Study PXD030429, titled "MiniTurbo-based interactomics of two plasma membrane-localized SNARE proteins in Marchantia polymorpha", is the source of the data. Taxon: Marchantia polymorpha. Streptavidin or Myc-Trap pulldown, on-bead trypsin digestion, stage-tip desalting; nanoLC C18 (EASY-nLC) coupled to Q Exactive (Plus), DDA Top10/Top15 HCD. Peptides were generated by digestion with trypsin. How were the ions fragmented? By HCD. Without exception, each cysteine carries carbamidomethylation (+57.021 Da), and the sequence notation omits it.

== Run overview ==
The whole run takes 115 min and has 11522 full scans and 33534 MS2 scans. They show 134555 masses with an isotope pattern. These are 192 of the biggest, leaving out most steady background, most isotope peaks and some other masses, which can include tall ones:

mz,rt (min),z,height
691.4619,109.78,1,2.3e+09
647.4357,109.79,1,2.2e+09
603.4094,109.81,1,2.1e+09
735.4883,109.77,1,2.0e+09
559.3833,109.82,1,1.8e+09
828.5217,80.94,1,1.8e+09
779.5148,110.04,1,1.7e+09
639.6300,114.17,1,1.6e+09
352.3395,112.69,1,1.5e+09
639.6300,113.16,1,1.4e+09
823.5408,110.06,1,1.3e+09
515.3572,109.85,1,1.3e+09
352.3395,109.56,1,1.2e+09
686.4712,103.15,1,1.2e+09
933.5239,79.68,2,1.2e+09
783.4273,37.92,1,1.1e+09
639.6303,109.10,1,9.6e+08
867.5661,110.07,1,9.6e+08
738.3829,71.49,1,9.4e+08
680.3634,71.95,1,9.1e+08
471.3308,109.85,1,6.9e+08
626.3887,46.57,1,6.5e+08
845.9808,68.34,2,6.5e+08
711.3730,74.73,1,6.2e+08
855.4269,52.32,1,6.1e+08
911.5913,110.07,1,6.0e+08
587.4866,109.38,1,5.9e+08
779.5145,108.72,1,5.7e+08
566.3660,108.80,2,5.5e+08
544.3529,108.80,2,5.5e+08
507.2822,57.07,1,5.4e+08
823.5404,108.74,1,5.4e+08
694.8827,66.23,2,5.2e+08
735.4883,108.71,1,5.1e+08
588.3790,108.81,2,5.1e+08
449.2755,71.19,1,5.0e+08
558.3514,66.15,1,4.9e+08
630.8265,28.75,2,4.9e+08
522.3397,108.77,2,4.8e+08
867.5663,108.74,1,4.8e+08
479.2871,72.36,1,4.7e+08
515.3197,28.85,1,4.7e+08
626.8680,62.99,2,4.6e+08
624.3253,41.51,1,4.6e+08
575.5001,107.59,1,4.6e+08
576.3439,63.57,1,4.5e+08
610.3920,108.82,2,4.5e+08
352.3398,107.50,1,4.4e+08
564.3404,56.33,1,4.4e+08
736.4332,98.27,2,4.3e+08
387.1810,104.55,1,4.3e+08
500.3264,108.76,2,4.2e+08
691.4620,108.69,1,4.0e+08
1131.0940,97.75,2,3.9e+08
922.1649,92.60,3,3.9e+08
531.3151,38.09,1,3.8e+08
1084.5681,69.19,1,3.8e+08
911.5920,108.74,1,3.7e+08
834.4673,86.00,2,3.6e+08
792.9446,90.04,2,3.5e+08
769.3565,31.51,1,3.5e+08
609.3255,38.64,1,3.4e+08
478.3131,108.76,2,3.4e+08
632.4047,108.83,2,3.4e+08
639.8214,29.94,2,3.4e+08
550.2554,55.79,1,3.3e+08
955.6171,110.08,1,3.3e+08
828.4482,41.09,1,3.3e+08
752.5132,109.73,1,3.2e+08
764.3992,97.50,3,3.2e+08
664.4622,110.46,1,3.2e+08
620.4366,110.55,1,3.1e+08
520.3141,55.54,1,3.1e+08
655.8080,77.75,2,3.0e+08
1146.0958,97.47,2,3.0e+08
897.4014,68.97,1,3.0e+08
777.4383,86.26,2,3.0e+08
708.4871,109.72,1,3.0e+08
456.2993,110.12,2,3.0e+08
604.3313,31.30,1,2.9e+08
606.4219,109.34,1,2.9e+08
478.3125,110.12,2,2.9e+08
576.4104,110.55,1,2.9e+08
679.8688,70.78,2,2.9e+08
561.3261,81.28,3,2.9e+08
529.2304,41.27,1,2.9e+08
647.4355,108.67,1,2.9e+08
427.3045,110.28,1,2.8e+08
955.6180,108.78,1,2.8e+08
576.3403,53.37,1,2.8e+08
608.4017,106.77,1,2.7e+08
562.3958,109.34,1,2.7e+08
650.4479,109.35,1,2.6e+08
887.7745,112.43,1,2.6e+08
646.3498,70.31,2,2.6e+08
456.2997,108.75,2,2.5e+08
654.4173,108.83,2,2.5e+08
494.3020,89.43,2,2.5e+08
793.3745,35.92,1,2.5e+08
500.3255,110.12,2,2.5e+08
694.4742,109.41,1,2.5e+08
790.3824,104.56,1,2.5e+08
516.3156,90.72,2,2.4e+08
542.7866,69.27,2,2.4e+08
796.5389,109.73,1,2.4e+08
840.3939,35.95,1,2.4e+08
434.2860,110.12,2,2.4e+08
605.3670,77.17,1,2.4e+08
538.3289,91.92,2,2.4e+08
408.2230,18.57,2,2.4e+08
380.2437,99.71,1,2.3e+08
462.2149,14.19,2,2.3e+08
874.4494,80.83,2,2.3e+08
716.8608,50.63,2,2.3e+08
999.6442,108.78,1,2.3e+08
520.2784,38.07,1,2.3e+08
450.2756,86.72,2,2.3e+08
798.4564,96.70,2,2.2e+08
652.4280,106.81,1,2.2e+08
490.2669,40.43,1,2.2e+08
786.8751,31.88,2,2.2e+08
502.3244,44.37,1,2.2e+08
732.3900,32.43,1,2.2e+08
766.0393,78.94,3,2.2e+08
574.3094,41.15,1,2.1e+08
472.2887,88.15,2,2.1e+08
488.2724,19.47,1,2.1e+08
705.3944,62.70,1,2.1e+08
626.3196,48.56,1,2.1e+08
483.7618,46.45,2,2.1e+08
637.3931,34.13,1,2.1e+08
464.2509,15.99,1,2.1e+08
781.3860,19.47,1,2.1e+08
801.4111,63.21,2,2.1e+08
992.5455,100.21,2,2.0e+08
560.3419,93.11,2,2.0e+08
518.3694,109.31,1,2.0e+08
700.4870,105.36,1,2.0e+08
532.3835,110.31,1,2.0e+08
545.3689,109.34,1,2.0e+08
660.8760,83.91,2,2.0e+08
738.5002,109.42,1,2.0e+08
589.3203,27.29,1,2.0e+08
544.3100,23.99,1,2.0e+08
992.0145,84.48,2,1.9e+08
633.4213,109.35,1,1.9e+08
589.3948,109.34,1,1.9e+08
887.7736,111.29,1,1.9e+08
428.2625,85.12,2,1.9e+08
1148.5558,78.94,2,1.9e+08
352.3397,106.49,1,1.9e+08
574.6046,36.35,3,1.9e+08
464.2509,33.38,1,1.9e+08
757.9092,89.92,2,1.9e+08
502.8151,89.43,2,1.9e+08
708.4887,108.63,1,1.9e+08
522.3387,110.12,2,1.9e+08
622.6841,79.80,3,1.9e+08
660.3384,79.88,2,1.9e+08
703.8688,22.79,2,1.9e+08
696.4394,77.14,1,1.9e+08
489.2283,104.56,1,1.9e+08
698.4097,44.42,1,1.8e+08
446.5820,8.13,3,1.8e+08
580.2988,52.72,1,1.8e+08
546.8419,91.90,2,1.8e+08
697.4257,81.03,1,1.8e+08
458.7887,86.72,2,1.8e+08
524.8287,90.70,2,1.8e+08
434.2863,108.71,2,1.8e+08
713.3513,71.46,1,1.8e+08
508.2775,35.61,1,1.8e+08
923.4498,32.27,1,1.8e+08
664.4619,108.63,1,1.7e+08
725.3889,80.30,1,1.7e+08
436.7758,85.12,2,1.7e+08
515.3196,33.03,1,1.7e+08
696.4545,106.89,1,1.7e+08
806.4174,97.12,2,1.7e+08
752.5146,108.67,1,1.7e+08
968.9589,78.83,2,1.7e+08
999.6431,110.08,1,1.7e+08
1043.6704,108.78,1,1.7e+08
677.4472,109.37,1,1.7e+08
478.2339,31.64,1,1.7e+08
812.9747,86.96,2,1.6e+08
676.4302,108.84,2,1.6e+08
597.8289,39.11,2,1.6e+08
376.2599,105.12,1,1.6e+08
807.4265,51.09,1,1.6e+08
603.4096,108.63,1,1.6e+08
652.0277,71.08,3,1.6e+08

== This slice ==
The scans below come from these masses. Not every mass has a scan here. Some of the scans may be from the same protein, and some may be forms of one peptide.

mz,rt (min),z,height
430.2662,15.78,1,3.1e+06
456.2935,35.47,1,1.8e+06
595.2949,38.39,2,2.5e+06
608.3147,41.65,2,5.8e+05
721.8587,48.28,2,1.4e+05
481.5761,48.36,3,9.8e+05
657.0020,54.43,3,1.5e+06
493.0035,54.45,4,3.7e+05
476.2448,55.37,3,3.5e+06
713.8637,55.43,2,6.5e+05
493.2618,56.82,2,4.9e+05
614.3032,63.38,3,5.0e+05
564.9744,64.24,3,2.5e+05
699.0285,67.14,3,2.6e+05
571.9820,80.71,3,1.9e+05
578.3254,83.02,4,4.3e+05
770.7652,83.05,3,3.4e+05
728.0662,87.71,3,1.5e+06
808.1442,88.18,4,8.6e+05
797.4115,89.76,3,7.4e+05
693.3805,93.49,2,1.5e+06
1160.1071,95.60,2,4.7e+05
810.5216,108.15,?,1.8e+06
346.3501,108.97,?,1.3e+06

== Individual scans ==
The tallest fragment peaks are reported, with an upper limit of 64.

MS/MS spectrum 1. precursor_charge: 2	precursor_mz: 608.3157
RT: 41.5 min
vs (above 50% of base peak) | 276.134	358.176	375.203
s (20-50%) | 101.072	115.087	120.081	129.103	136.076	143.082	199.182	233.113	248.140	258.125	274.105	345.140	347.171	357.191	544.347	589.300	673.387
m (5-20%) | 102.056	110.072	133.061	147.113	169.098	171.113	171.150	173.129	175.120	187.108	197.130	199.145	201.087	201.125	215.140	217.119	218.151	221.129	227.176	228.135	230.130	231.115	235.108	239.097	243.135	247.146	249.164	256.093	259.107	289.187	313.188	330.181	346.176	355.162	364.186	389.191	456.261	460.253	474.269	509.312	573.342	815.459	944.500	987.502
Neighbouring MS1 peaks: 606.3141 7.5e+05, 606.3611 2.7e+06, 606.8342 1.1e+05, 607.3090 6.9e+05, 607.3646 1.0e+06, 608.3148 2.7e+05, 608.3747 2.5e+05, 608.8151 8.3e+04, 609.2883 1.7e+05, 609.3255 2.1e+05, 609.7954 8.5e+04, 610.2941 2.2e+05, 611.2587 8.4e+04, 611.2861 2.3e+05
Peak annotations: 147.113 [y1+] | 218.151 [y2+] | 289.187 [y3+] | 544.347 [y6+] | 673.387 [y7+] | 944.500 [y10+] | 143.082 [b2+] | 129.103 [y1-H2O+] | 201.125 [y2-NH3+] | 115.087 [a2+] | 102.056 [imm(E)]
Likeliest peptide: AAEGDVEGVVAAK
P(correct): 90%
From: Major facilitator superfamily (MFS) profile domain-containing protein (AXG93_215s1190, A0A176W2M8)

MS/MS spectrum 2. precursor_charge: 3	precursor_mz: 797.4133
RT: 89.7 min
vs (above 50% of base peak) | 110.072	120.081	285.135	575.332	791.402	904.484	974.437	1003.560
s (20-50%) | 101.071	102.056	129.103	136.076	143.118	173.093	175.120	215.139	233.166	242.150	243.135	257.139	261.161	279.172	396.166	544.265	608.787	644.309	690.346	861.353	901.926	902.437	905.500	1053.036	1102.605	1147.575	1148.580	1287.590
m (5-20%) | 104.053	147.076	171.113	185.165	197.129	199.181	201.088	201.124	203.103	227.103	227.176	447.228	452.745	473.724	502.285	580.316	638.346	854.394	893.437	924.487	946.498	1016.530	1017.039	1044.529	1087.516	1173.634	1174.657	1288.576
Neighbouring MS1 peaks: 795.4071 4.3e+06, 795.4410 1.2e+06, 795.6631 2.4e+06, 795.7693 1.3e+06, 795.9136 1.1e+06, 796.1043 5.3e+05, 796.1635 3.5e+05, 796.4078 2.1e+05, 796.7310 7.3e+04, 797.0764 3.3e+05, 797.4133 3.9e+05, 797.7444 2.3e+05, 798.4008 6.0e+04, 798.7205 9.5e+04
Peak annotations: 175.120 [y1+] | 447.228 [y4+] | 575.332 [y5+] | 690.346 [y6+] | 791.402 [y7+] | 904.484 [y8+] | 452.745 [y8++] | 1003.560 [y9+] | 502.285 [y9++] | 1102.605 [y10+] | 924.487 [y17++] | 1053.036 [y19++] | 285.135 [b2+] | 861.353 [b7+] | 974.437 [b8+] | 1087.516 [b9+] | 544.265 [b9++] | 608.787 [b10++] | 1287.590 [b11+] | 644.309 [b11++] | 1044.529 [y19-NH3++] | 396.166 [b3-H2O+] | 257.139 [a2+] | 143.118 [int. AV-CO] | 171.113 [int. AV] | 173.093 [int. EA-CO] | 197.129 [int. IT-H2O] | 199.181 [int. IL-CO] | 201.088 [int. EA] | 215.139 [int. IT] | 227.176 [int. IL] | 243.135 [int. LE] | 101.071 [imm(Q)] | 102.056 [imm(E)] | 110.072 [imm(H)] | 120.081 [imm(F)]
Likeliest peptide: HFEQFGDILEAVVITDKNTGR as its M+1 isotope
P(correct): 99%
From: RRM domain-containing protein (AXG93_4804s1030, A0A176VM17)

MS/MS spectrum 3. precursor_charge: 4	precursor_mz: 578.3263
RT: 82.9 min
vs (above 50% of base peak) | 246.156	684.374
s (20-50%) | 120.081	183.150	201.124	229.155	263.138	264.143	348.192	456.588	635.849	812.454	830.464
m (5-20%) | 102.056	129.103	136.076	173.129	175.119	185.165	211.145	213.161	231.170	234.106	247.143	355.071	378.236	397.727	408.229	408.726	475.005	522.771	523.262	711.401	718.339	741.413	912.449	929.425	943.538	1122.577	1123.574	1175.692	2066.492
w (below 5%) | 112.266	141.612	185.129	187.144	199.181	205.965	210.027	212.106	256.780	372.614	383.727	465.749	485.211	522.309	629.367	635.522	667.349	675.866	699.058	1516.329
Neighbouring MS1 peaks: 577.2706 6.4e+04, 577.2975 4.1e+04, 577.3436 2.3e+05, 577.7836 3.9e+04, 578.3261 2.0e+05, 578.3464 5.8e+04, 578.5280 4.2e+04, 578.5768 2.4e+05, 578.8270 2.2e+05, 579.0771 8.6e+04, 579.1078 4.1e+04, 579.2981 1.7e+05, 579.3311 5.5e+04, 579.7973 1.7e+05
Peak annotations: 175.119 [y1+] | 246.156 [y2+] | 408.229 [y7++] | 635.849 [y11++] | 684.374 [y12++] | 456.588 [y12+++] | 830.464 [b8+] | 675.866 [y12-NH3++] | 711.401 [b7-H2O+] | 812.454 [b8-H2O+] | 183.150 [int. LP-CO] | 185.129 [int. AL] | 211.145 [int. LP]
Likeliest peptide: KGLLTDTTLPLLNDNALRDAR
P(correct): 90%
From: SAM domain-containing protein (AXG93_223s1130, A0A176W5G7)

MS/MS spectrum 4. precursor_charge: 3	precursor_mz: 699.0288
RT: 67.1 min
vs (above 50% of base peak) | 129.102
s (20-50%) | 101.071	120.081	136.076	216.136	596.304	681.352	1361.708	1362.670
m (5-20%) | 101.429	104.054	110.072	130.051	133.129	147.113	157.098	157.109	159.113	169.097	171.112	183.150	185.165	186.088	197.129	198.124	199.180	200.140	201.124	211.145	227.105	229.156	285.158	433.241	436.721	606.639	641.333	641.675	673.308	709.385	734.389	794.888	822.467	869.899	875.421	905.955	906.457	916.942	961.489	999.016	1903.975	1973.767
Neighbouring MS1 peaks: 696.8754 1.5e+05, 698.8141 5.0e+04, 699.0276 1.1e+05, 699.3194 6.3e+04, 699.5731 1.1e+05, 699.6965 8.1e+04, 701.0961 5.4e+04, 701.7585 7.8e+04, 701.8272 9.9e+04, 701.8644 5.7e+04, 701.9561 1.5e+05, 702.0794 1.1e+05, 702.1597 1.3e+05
Peak annotations: 147.113 [y1+] | 433.241 [y4+] | 596.304 [y5+] | 709.385 [y6+] | 822.467 [y7+] | 1361.708 [y12+] | 681.352 [y12++] | 905.955 [y16++] | 157.098 [b2+] | 285.158 [b3+] | 734.389 [b7+] | 875.421 [b16++] | 200.140 [y2-H2O+] | 201.124 [y2-NH3+] | 961.489 [y17-NH3++] | 129.102 [a2+] | 186.088 [int. GQ] | 198.124 [int. SK-H2O] | 216.136 [int. SK] | 101.071 [imm(Q)] | 120.081 [imm(F)] | 136.076 [imm(Y)] | 906.457 [y16++ isotope]
Likeliest peptide: VGQSFSKPPTEDLLYSQAK
P(correct): 99%
From: SAM domain-containing protein (AXG93_223s1130, A0A176W5G7)

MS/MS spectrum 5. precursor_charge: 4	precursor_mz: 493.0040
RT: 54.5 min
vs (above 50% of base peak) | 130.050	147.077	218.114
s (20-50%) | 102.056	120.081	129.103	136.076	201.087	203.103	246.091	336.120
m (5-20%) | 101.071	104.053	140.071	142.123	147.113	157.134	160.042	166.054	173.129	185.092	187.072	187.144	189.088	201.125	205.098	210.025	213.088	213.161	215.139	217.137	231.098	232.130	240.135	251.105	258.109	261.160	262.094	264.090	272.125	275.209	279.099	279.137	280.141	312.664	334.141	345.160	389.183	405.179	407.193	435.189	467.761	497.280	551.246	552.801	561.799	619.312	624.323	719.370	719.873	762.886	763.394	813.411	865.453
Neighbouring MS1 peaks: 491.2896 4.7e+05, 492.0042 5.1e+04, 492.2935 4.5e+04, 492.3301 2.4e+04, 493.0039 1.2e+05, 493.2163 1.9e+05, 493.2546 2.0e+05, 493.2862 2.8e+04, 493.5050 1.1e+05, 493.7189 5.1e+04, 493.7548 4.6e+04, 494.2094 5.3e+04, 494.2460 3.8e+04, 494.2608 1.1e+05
Peak annotations: 147.113 [y1+] | 275.209 [y2+] | 865.453 [y6+] | 497.280 [y7++] | 561.799 [y8++] | 619.312 [y9++] | 719.370 [y11++] | 762.886 [y12++] | 813.411 [y13++] | 215.139 [b2+] | 129.103 [y1-H2O+] | 552.801 [y8-H2O++] | 187.144 [a2+] | 101.071 [imm(Q)] | 102.056 [imm(E)] | 120.081 [imm(F)] | 719.873 [y11++ isotope] | 763.394 [y12++ isotope]
Likeliest peptide: ITETSSLDEKWEFQKK
P(correct): 99%
From: Small ribosomal subunit protein uS14c (rps14, P06370)

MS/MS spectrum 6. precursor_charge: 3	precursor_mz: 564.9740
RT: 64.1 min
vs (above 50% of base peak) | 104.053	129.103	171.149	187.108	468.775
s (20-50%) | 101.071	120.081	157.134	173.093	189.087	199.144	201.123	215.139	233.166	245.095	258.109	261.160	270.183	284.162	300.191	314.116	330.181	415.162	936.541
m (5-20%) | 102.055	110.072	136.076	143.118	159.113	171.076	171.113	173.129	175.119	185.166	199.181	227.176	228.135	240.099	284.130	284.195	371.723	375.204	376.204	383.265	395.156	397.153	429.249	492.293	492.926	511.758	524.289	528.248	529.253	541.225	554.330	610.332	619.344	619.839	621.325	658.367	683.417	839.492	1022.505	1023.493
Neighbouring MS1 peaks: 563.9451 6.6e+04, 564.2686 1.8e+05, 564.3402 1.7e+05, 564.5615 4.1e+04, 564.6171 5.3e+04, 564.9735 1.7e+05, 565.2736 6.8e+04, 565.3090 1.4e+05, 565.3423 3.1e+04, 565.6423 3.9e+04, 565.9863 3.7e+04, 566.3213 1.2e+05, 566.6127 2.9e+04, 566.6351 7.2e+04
Peak annotations: 175.119 [y1+] | 492.293 [y4+] | 371.723 [y6++] | 839.492 [y7+] | 936.541 [y8+] | 468.775 [y8++] | 619.344 [y11++] | 199.144 [b2+] | 524.289 [y9-H2O++] | 610.332 [y11-H2O++] | 171.149 [a2+] | 101.071 [imm(Q)] | 102.055 [imm(E)] | 110.072 [imm(H)] | 120.081 [imm(F)]
Likeliest peptide: VVQEATEPPHLVFAR
P(correct): 99%
From: Uncharacterized protein (AXG93_3105s1360, A0A176WJ73)

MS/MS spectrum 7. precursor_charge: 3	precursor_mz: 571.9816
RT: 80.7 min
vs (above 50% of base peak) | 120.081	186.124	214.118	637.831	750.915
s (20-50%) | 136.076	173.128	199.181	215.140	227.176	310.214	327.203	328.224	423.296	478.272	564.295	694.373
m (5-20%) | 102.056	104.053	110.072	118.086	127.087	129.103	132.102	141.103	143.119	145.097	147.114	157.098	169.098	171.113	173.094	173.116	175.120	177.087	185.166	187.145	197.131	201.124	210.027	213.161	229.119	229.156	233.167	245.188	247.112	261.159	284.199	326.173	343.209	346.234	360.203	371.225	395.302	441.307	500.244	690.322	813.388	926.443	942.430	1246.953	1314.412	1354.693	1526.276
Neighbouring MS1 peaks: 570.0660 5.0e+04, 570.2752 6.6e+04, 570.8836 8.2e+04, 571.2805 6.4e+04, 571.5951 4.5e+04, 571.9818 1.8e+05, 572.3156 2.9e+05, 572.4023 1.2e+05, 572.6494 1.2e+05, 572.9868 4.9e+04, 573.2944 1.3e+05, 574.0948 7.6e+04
Peak annotations: 175.120 [y1+] | 343.209 [y3+] | 371.225 [y6++] | 478.272 [y8++] | 564.295 [y10++] | 637.831 [y11++] | 694.373 [y12++] | 750.915 [y13++] | 214.118 [b2+] | 327.203 [b3+] | 1354.693 [b12-NH3+] | 186.124 [a2+] | 141.103 [int. PA-CO] | 169.098 [int. PA] | 185.166 [int. VL-CO] | 199.181 [int. LI-CO] | 201.124 [int. DL-CO] | 213.161 [int. VL] | 227.176 [int. LI] | 229.119 [int. DL] | 233.167 [int. IF-CO] | 261.159 [int. IF] | 102.056 [imm(E)] | 120.081 [imm(F)]
Likeliest peptide: NVLIFGDVDLERPAR
P(correct): 99%
From: Phosphatidylinositol-glycan biosynthesis class X protein (AXG93_2116s1340, A0A176VKN1)

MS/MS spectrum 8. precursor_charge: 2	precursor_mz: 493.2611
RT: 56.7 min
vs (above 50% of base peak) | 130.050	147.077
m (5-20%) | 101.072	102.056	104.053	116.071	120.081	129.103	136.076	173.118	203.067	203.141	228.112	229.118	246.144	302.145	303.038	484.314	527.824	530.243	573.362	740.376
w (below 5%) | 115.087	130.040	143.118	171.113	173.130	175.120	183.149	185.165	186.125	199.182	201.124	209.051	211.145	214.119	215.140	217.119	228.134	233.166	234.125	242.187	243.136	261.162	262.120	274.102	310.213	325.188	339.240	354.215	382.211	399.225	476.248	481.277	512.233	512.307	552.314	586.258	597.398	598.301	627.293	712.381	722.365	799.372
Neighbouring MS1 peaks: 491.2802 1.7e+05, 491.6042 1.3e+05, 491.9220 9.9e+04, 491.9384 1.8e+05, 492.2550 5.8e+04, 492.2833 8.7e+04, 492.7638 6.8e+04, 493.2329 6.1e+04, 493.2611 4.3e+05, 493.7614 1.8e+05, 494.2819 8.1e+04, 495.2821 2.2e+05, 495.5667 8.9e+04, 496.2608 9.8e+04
Peak annotations: 147.077 [y1+] | 246.144 [y2+] | 530.243 [b7+] | 627.293 [b8+] | 740.376 [b9+] | 130.050 [y1-NH3+] | 228.134 [y2-H2O+] | 229.118 [y2-NH3+] | 512.233 [b7-H2O+] | 722.365 [b9-H2O+] | 129.103 [a2+] | 712.381 [a9+] | 183.149 [int. PL-CO] | 211.145 [int. PL] | 310.213 [int. PLV] | 325.188 [int. GGPL] | 101.072 [imm(Q)] | 104.053 [imm(M)]
Likeliest peptide: VGMAGGGPLVQ
P(correct): 70%
Lower-ranked matches: something else - 30%
From: SAM domain-containing protein (AXG93_223s1130, A0A176W5G7), if the peptide is right

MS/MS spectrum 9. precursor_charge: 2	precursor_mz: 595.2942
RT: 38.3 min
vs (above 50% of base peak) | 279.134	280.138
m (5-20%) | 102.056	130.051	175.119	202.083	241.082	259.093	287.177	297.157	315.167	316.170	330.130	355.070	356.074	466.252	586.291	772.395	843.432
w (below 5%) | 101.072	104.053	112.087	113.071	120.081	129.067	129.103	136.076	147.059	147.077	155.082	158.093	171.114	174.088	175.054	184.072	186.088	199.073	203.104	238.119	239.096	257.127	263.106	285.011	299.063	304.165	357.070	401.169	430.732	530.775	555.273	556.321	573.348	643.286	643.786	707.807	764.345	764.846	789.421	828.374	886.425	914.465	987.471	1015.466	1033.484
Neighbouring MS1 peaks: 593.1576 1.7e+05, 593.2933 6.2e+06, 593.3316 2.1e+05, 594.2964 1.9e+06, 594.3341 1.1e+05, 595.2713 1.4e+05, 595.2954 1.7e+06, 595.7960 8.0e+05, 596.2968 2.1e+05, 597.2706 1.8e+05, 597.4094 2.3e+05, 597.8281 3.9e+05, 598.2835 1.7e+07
Peak annotations: 175.119 [y1+] | 304.165 [y2+] | 573.348 [y4+] | 789.421 [y6+] | 430.732 [y7++] | 466.252 [y8++] | 530.775 [y9++] | 130.051 [b1+] | 259.093 [b2+] | 330.130 [b3+] | 401.169 [b4+] | 886.425 [b8+] | 1015.466 [b9+] | 158.093 [y1-NH3+] | 556.321 [y4-NH3+] | 772.395 [y6-NH3+] | 843.432 [y7-NH3+] | 914.465 [y8-NH3+] | 241.082 [b2-H2O+] | 102.056 [a1+] | 987.471 [a9+] | 586.291 [precursor-H2O++] | 112.087 [imm(R-NH3)]
Likeliest peptide: [Acetyl]-SEAASELRER
P(correct): 98%
From: Mitochondrial carrier protein (AXG93_2891s1300, A0A176WNQ9)

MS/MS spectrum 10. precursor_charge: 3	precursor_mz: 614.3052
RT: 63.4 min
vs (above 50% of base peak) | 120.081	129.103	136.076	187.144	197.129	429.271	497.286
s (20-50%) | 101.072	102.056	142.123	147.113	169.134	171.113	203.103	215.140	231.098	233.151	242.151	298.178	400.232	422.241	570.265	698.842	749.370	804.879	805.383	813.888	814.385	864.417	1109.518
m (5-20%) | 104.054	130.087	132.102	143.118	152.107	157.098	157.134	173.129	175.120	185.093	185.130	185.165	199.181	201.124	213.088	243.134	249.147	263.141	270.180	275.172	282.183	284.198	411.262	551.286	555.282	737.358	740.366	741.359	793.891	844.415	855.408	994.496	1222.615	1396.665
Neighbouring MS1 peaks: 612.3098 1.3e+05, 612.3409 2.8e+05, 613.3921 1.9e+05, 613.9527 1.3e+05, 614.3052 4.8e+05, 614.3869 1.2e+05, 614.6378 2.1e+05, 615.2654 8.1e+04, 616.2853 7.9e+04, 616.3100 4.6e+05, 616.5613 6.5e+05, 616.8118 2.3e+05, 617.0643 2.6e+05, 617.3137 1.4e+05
Compared with scan 5, this peptide measures about 128.09 Da lighter. Shared peaks include scan 5's b2+ and y1+. Moved by the same mass, divided by the ion's charge: scan 5's y6+ to 737.358 (y5+ here), y12++ to 698.842 (y11++ here), y13++ to 749.370 (y12++ here).
Peak annotations: 147.113 [y1+] | 275.172 [y2+] | 422.241 [y3+] | 551.286 [y4+] | 737.358 [y5+] | 994.496 [y7+] | 1109.518 [y8+] | 1222.615 [y9+] | 1396.665 [y11+] | 698.842 [y11++] | 749.370 [y12++] | 813.888 [y13++] | 864.417 [y14++] | 215.140 [b2+] | 129.103 [y1-H2O+] | 130.087 [y1-NH3+] | 740.366 [y12-H2O++] | 804.879 [y13-H2O++] | 805.383 [y13-NH3++] | 855.408 [y14-H2O++] | 197.129 [b2-H2O+] | 187.144 [a2+] | 173.129 [int. SL-CO] | 201.124 [int. SL] | 203.103 [int. TE-CO] | 213.088 [int. TE-H2O] | 231.098 [int. TE] | 101.072 [imm(Q)] | 102.056 [imm(E)] | 120.081 [imm(F)] | 814.385 [y13++ isotope]
Likeliest peptide: ITETSSLDEKWEFQK
P(correct): 99%
From: Small ribosomal subunit protein uS14c (rps14, P06370)

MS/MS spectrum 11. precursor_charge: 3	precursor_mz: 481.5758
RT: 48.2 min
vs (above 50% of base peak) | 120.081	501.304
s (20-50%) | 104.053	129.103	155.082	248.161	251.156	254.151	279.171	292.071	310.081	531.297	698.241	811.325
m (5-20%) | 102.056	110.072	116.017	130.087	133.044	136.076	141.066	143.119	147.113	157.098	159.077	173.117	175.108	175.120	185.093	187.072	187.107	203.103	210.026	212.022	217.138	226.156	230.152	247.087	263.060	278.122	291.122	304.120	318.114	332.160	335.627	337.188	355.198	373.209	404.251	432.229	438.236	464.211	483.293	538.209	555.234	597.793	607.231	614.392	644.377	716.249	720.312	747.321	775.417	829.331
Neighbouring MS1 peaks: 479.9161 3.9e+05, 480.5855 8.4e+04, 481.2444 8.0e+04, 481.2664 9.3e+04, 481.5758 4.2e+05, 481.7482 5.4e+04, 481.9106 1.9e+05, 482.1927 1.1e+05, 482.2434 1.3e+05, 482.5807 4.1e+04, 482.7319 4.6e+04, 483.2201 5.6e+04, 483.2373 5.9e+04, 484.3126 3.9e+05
Peak annotations: 147.113 [y1+] | 248.161 [y2+] | 404.251 [y4+] | 501.304 [y5+] | 251.156 [y5++] | 614.392 [y6+] | 716.249 [b6+] | 829.331 [b7+] | 129.103 [y1-H2O+] | 130.087 [y1-NH3+] | 230.152 [y2-H2O+] | 483.293 [y5-H2O+] | 538.209 [b5-H2O+] | 698.241 [b6-H2O+] | 811.325 [b7-H2O+] | 102.056 [a1+] | 254.151 [int. PGV] | 355.198 [int. PGVT] | 104.053 [imm(M)] | 110.072 [imm(H)] | 133.044 [imm(C(cam))]
Likeliest peptide: EM[Oxidation]AHACLLPGVTK
P(correct): 98%
From: Small ribosomal subunit protein uS14c (rps14, P06370)

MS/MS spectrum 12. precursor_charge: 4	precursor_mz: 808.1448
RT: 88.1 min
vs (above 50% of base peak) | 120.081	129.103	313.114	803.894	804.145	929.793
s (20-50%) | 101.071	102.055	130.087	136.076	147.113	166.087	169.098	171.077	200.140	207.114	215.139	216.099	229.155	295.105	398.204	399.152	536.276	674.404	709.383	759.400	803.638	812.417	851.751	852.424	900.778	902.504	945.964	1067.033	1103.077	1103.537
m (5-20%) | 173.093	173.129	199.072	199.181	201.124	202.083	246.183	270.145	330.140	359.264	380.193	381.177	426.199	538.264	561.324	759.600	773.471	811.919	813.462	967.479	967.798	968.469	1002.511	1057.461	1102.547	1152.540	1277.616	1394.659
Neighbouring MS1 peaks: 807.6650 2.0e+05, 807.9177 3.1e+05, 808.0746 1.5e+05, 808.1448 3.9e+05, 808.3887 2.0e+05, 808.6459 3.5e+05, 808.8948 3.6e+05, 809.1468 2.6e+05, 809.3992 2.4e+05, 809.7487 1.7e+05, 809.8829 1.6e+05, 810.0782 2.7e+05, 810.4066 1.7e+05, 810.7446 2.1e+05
Peak annotations: 147.113 [y1+] | 246.183 [y2+] | 359.264 [y3+] | 561.324 [y5+] | 674.404 [y6+] | 773.471 [y7+] | 902.504 [y8+] | 945.964 [y16++] | 1002.511 [y17++] | 1067.033 [y18++] | 1102.547 [y19++] | 851.751 [y22+++] | 900.778 [y23+++] | 929.793 [y24+++] | 967.479 [y25+++] | 216.099 [b2+] | 330.140 [b3+] | 129.103 [y1-H2O+] | 130.087 [y1-NH3+] | 229.155 [y2-NH3+] | 199.072 [b2-NH3+] | 313.114 [b3-NH3+] | 426.199 [b4-NH3+] | 101.071 [a1+] | 803.638 [precursor-H2O++++] | 803.894 [precursor-NH3++++] | 173.129 [int. IS-CO] | 201.124 [int. IS] | 202.083 [int. SN] | 102.055 [imm(E)] | 120.081 [imm(F)] | 804.145 [precursor-NH3++++ isotope]
Likeliest peptide: QSNISFDSFAELCDKKEAEQEVLSDLVK
P(correct): 99%
From: AMP-dependent synthetase/ligase domain-containing protein (AXG93_4689s1420, A0A176WMJ8)

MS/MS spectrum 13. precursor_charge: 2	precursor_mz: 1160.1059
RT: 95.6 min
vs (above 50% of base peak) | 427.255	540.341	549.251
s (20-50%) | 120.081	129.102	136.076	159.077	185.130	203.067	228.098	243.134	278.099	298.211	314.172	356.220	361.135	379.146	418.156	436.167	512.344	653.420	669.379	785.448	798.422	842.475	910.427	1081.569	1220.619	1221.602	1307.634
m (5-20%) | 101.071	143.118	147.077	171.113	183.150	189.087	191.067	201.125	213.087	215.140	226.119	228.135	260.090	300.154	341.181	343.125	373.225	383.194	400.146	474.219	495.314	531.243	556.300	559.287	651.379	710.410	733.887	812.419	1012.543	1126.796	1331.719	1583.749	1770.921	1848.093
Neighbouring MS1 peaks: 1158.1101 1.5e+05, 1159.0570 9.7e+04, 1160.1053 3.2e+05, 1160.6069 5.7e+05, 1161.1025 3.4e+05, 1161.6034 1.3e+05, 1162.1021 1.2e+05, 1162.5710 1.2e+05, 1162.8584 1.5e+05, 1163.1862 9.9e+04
Peak annotations: 191.067 [y2+] | 278.099 [y3+] | 379.146 [y4+] | 436.167 [y5+] | 549.251 [y6+] | 1220.619 [y12+] | 1307.634 [y13+] | 185.130 [b2+] | 298.211 [b3+] | 427.255 [b4+] | 540.341 [b5+] | 653.420 [b6+] | 1012.543 [b9+] | 1770.921 [b16+] | 260.090 [y3-H2O+] | 361.135 [y4-H2O+] | 418.156 [y5-H2O+] | 531.243 [y6-H2O+] | 1081.569 [b10-H2O+] | 512.344 [a5+] | 143.118 [int. GI-CO] | 159.077 [int. GT] | 171.113 [int. GI] | 189.087 [int. TS] | 203.067 [int. SD] | 215.140 [int. LE-CO] | 243.134 [int. LE] | 300.154 [int. EGI] | 314.172 [int. ALE] | 356.220 [int. LEL] | 373.225 [int. PFK] | 559.287 [int. PFKEG] | 120.081 [imm(F)]
Likeliest peptide: LALELLEETSPFKEGILGTSDG
P(correct): 99%
From: Uncharacterized protein (AXG93_3960s1200, A0A176VH24)

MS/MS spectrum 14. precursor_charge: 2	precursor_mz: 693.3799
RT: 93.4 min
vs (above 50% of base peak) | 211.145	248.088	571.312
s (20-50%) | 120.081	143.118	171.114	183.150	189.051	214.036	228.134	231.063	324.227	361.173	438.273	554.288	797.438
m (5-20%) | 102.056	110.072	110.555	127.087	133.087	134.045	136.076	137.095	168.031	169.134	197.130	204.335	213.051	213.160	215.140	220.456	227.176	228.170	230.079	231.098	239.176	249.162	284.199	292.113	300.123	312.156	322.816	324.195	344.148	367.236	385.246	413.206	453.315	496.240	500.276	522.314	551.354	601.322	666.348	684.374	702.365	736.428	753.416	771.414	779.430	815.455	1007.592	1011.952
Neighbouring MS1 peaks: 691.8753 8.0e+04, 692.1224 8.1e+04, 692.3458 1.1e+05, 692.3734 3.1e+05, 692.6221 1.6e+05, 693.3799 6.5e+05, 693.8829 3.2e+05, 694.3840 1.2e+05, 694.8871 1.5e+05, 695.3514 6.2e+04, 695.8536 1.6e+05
Peak annotations: 134.045 [y1+] | 248.088 [y2+] | 361.173 [y3+] | 571.312 [y5+] | 171.114 [b2+] | 284.199 [b3+] | 385.246 [b4+] | 500.276 [b5+] | 601.322 [b6+] | 702.365 [b7+] | 815.455 [b8+] | 230.079 [y2-H2O+] | 231.063 [y2-NH3+] | 344.148 [y3-NH3+] | 554.288 [y5-NH3+] | 367.236 [b4-H2O+] | 797.438 [b8-H2O+] | 143.118 [a2+] | 684.374 [precursor-H2O++] | 183.150 [int. LP-CO] | 197.130 [int. LT-H2O] | 211.145 [int. LP] | 215.140 [int. LT] | 227.176 [int. LL] | 228.134 [int. LN] | 324.227 [int. LPL] | 438.273 [int. PLLN]
Likeliest peptide: GLLTDTTLPLLND
P(correct): 99%
From: SAM domain-containing protein (AXG93_223s1130, A0A176W5G7)

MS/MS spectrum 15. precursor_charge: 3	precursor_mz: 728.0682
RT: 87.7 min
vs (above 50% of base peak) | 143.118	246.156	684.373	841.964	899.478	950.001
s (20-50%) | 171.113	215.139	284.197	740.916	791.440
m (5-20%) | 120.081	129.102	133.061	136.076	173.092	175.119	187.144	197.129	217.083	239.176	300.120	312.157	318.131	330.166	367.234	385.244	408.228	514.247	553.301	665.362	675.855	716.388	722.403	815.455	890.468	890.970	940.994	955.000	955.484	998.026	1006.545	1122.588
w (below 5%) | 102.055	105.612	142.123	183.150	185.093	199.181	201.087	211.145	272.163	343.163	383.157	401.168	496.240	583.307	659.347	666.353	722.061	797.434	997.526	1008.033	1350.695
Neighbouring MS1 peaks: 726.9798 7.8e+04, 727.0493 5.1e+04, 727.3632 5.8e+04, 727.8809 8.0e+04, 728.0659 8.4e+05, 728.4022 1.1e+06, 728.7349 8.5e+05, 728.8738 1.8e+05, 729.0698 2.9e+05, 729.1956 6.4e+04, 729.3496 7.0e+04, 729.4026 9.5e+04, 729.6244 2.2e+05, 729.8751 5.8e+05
Against scan 3, this peptide measures about 128.09 Da lighter. Recurring here: that scan's y1+, y2+, y7++ and y12++.
Peak annotations: 175.119 [y1+] | 246.156 [y2+] | 408.228 [y7++] | 684.373 [y12++] | 740.916 [y13++] | 791.440 [y14++] | 841.964 [y15++] | 899.478 [y16++] | 950.001 [y17++] | 1006.545 [y18++] | 171.113 [b2+] | 284.197 [b3+] | 385.244 [b4+] | 815.455 [b8+] | 514.247 [y9-NH3++] | 675.855 [y12-NH3++] | 890.468 [y16-H2O++] | 890.970 [y16-NH3++] | 940.994 [y17-H2O++] | 998.026 [y18-NH3++] | 367.234 [b4-H2O+] | 583.307 [b6-H2O+] | 797.434 [b8-H2O+] | 143.118 [a2+] | 722.061 [precursor-H2O+++] | 183.150 [int. LP-CO] | 187.144 [int. LT-CO] | 197.129 [int. LT-H2O] | 211.145 [int. LP] | 215.139 [int. LT] | 217.083 [int. TD] | 300.120 [int. TDT-H2O] | 312.157 [int. LTD-H2O] | 318.131 [int. TDT] | 330.166 [int. LTD] | 343.163 [int. LND] | 553.301 [int. PLLND]
Likeliest peptide: GLLTDTTLPLLNDNALRDAR
P(correct): 99%
From: SAM domain-containing protein (AXG93_223s1130, A0A176W5G7)

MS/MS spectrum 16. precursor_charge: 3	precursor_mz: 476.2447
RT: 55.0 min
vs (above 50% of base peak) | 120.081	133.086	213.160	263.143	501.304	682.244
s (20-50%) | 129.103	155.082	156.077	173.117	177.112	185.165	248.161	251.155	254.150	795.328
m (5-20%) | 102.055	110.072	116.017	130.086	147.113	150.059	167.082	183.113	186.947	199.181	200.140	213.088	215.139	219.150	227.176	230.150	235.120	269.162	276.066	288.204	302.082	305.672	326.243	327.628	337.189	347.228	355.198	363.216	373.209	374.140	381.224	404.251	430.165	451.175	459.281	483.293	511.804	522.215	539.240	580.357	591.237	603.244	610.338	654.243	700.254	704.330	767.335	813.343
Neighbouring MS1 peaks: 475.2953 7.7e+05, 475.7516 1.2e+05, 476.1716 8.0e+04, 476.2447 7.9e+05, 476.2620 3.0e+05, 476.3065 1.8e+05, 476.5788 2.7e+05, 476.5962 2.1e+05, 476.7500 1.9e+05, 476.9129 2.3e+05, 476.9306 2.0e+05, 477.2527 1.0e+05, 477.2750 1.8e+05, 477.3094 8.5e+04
Against scan 11, this peptide measures about 15.99 Da lighter. The peaks in common include scan 11's y1+, y2+, y4+, y5+ and y5++. Shifted by that mass: that scan's b6+ to 700.254, b7+ to 813.343.
Peak annotations: 147.113 [y1+] | 248.161 [y2+] | 347.228 [y3+] | 404.251 [y4+] | 501.304 [y5+] | 251.155 [y5++] | 700.254 [b6+] | 813.343 [b7+] | 129.103 [y1-H2O+] | 130.086 [y1-NH3+] | 230.150 [y2-H2O+] | 483.293 [y5-H2O+] | 451.175 [b4-H2O+] | 522.215 [b5-H2O+] | 682.244 [b6-H2O+] | 795.328 [b7-H2O+] | 102.055 [a1+] | 254.150 [int. PGV] | 355.198 [int. PGVT] | 110.072 [imm(H)]
Likeliest peptide: EMAHACLLPGVTK
P(correct): 99%
From: Small ribosomal subunit protein uS14c (rps14, P06370)

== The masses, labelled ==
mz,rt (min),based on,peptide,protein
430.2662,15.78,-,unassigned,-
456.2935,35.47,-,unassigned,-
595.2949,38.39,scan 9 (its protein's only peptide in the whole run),[Acetyl]-SEAASELRER,Mitochondrial carrier protein (A0A176WNQ9) (rests on one peptide)
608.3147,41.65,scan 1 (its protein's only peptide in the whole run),AAEGDVEGVVAAK,Major facilitator superfamily (MFS) profile domain-containing protein (A0A176W2M8) (rests on one peptide)
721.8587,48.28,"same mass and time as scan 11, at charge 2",EM[Oxidation]AHACLLPGVTK,rps14
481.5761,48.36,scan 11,EM[Oxidation]AHACLLPGVTK,rps14
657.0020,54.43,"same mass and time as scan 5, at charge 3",ITETSSLDEKWEFQKK,rps14
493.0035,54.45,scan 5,ITETSSLDEKWEFQKK,rps14
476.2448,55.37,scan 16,EMAHACLLPGVTK,rps14
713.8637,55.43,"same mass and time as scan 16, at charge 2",EMAHACLLPGVTK,rps14
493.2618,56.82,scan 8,VGMAGGGPLVQ (uncertain),"SAM domain-containing protein (A0A176W5G7), if the peptide is right"
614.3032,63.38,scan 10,ITETSSLDEKWEFQK,rps14
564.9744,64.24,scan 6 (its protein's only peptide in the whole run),VVQEATEPPHLVFAR,Uncharacterized protein (A0A176WJ73) (rests on one peptide)
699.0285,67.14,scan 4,VGQSFSKPPTEDLLYSQAK,SAM domain-containing protein (A0A176W5G7)
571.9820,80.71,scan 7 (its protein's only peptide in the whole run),NVLIFGDVDLERPAR,Phosphatidylinositol-glycan biosynthesis class X protein (A0A176VKN1) (rests on one peptide)
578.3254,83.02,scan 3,KGLLTDTTLPLLNDNALRDAR,SAM domain-containing protein (A0A176W5G7)
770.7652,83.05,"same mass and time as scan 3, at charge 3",KGLLTDTTLPLLNDNALRDAR,SAM domain-containing protein (A0A176W5G7)
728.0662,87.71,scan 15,GLLTDTTLPLLNDNALRDAR,SAM domain-containing protein (A0A176W5G7)
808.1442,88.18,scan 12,QSNISFDSFAELCDKKEAEQEVLSDLVK,AMP-dependent synthetase/ligase domain-containing protein (A0A176WMJ8)
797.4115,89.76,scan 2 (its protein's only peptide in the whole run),HFEQFGDILEAVVITDKNTGR as its M+1 isotope,RRM domain-containing protein (A0A176VM17) (rests on one peptide)
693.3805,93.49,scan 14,GLLTDTTLPLLND,SAM domain-containing protein (A0A176W5G7)
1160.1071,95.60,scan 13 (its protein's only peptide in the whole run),LALELLEETSPFKEGILGTSDG,Uncharacterized protein (A0A176VH24) (rests on one peptide)
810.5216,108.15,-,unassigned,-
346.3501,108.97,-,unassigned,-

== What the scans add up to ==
- Scans 3, 4, 14 and 15: 4 peptides of SAM domain-containing protein (AXG93_223s1130, A0A176W5G7). These scans cover residues 175-193 and 210-230 of its 278 residues. Scan 8 may belong here too.
- Scans 5, 10, 11 and 16: 3 peptides of Small ribosomal subunit protein uS14c (rps14, P06370). These scans cover residues 31-46 and 85-97 of its 100 residues.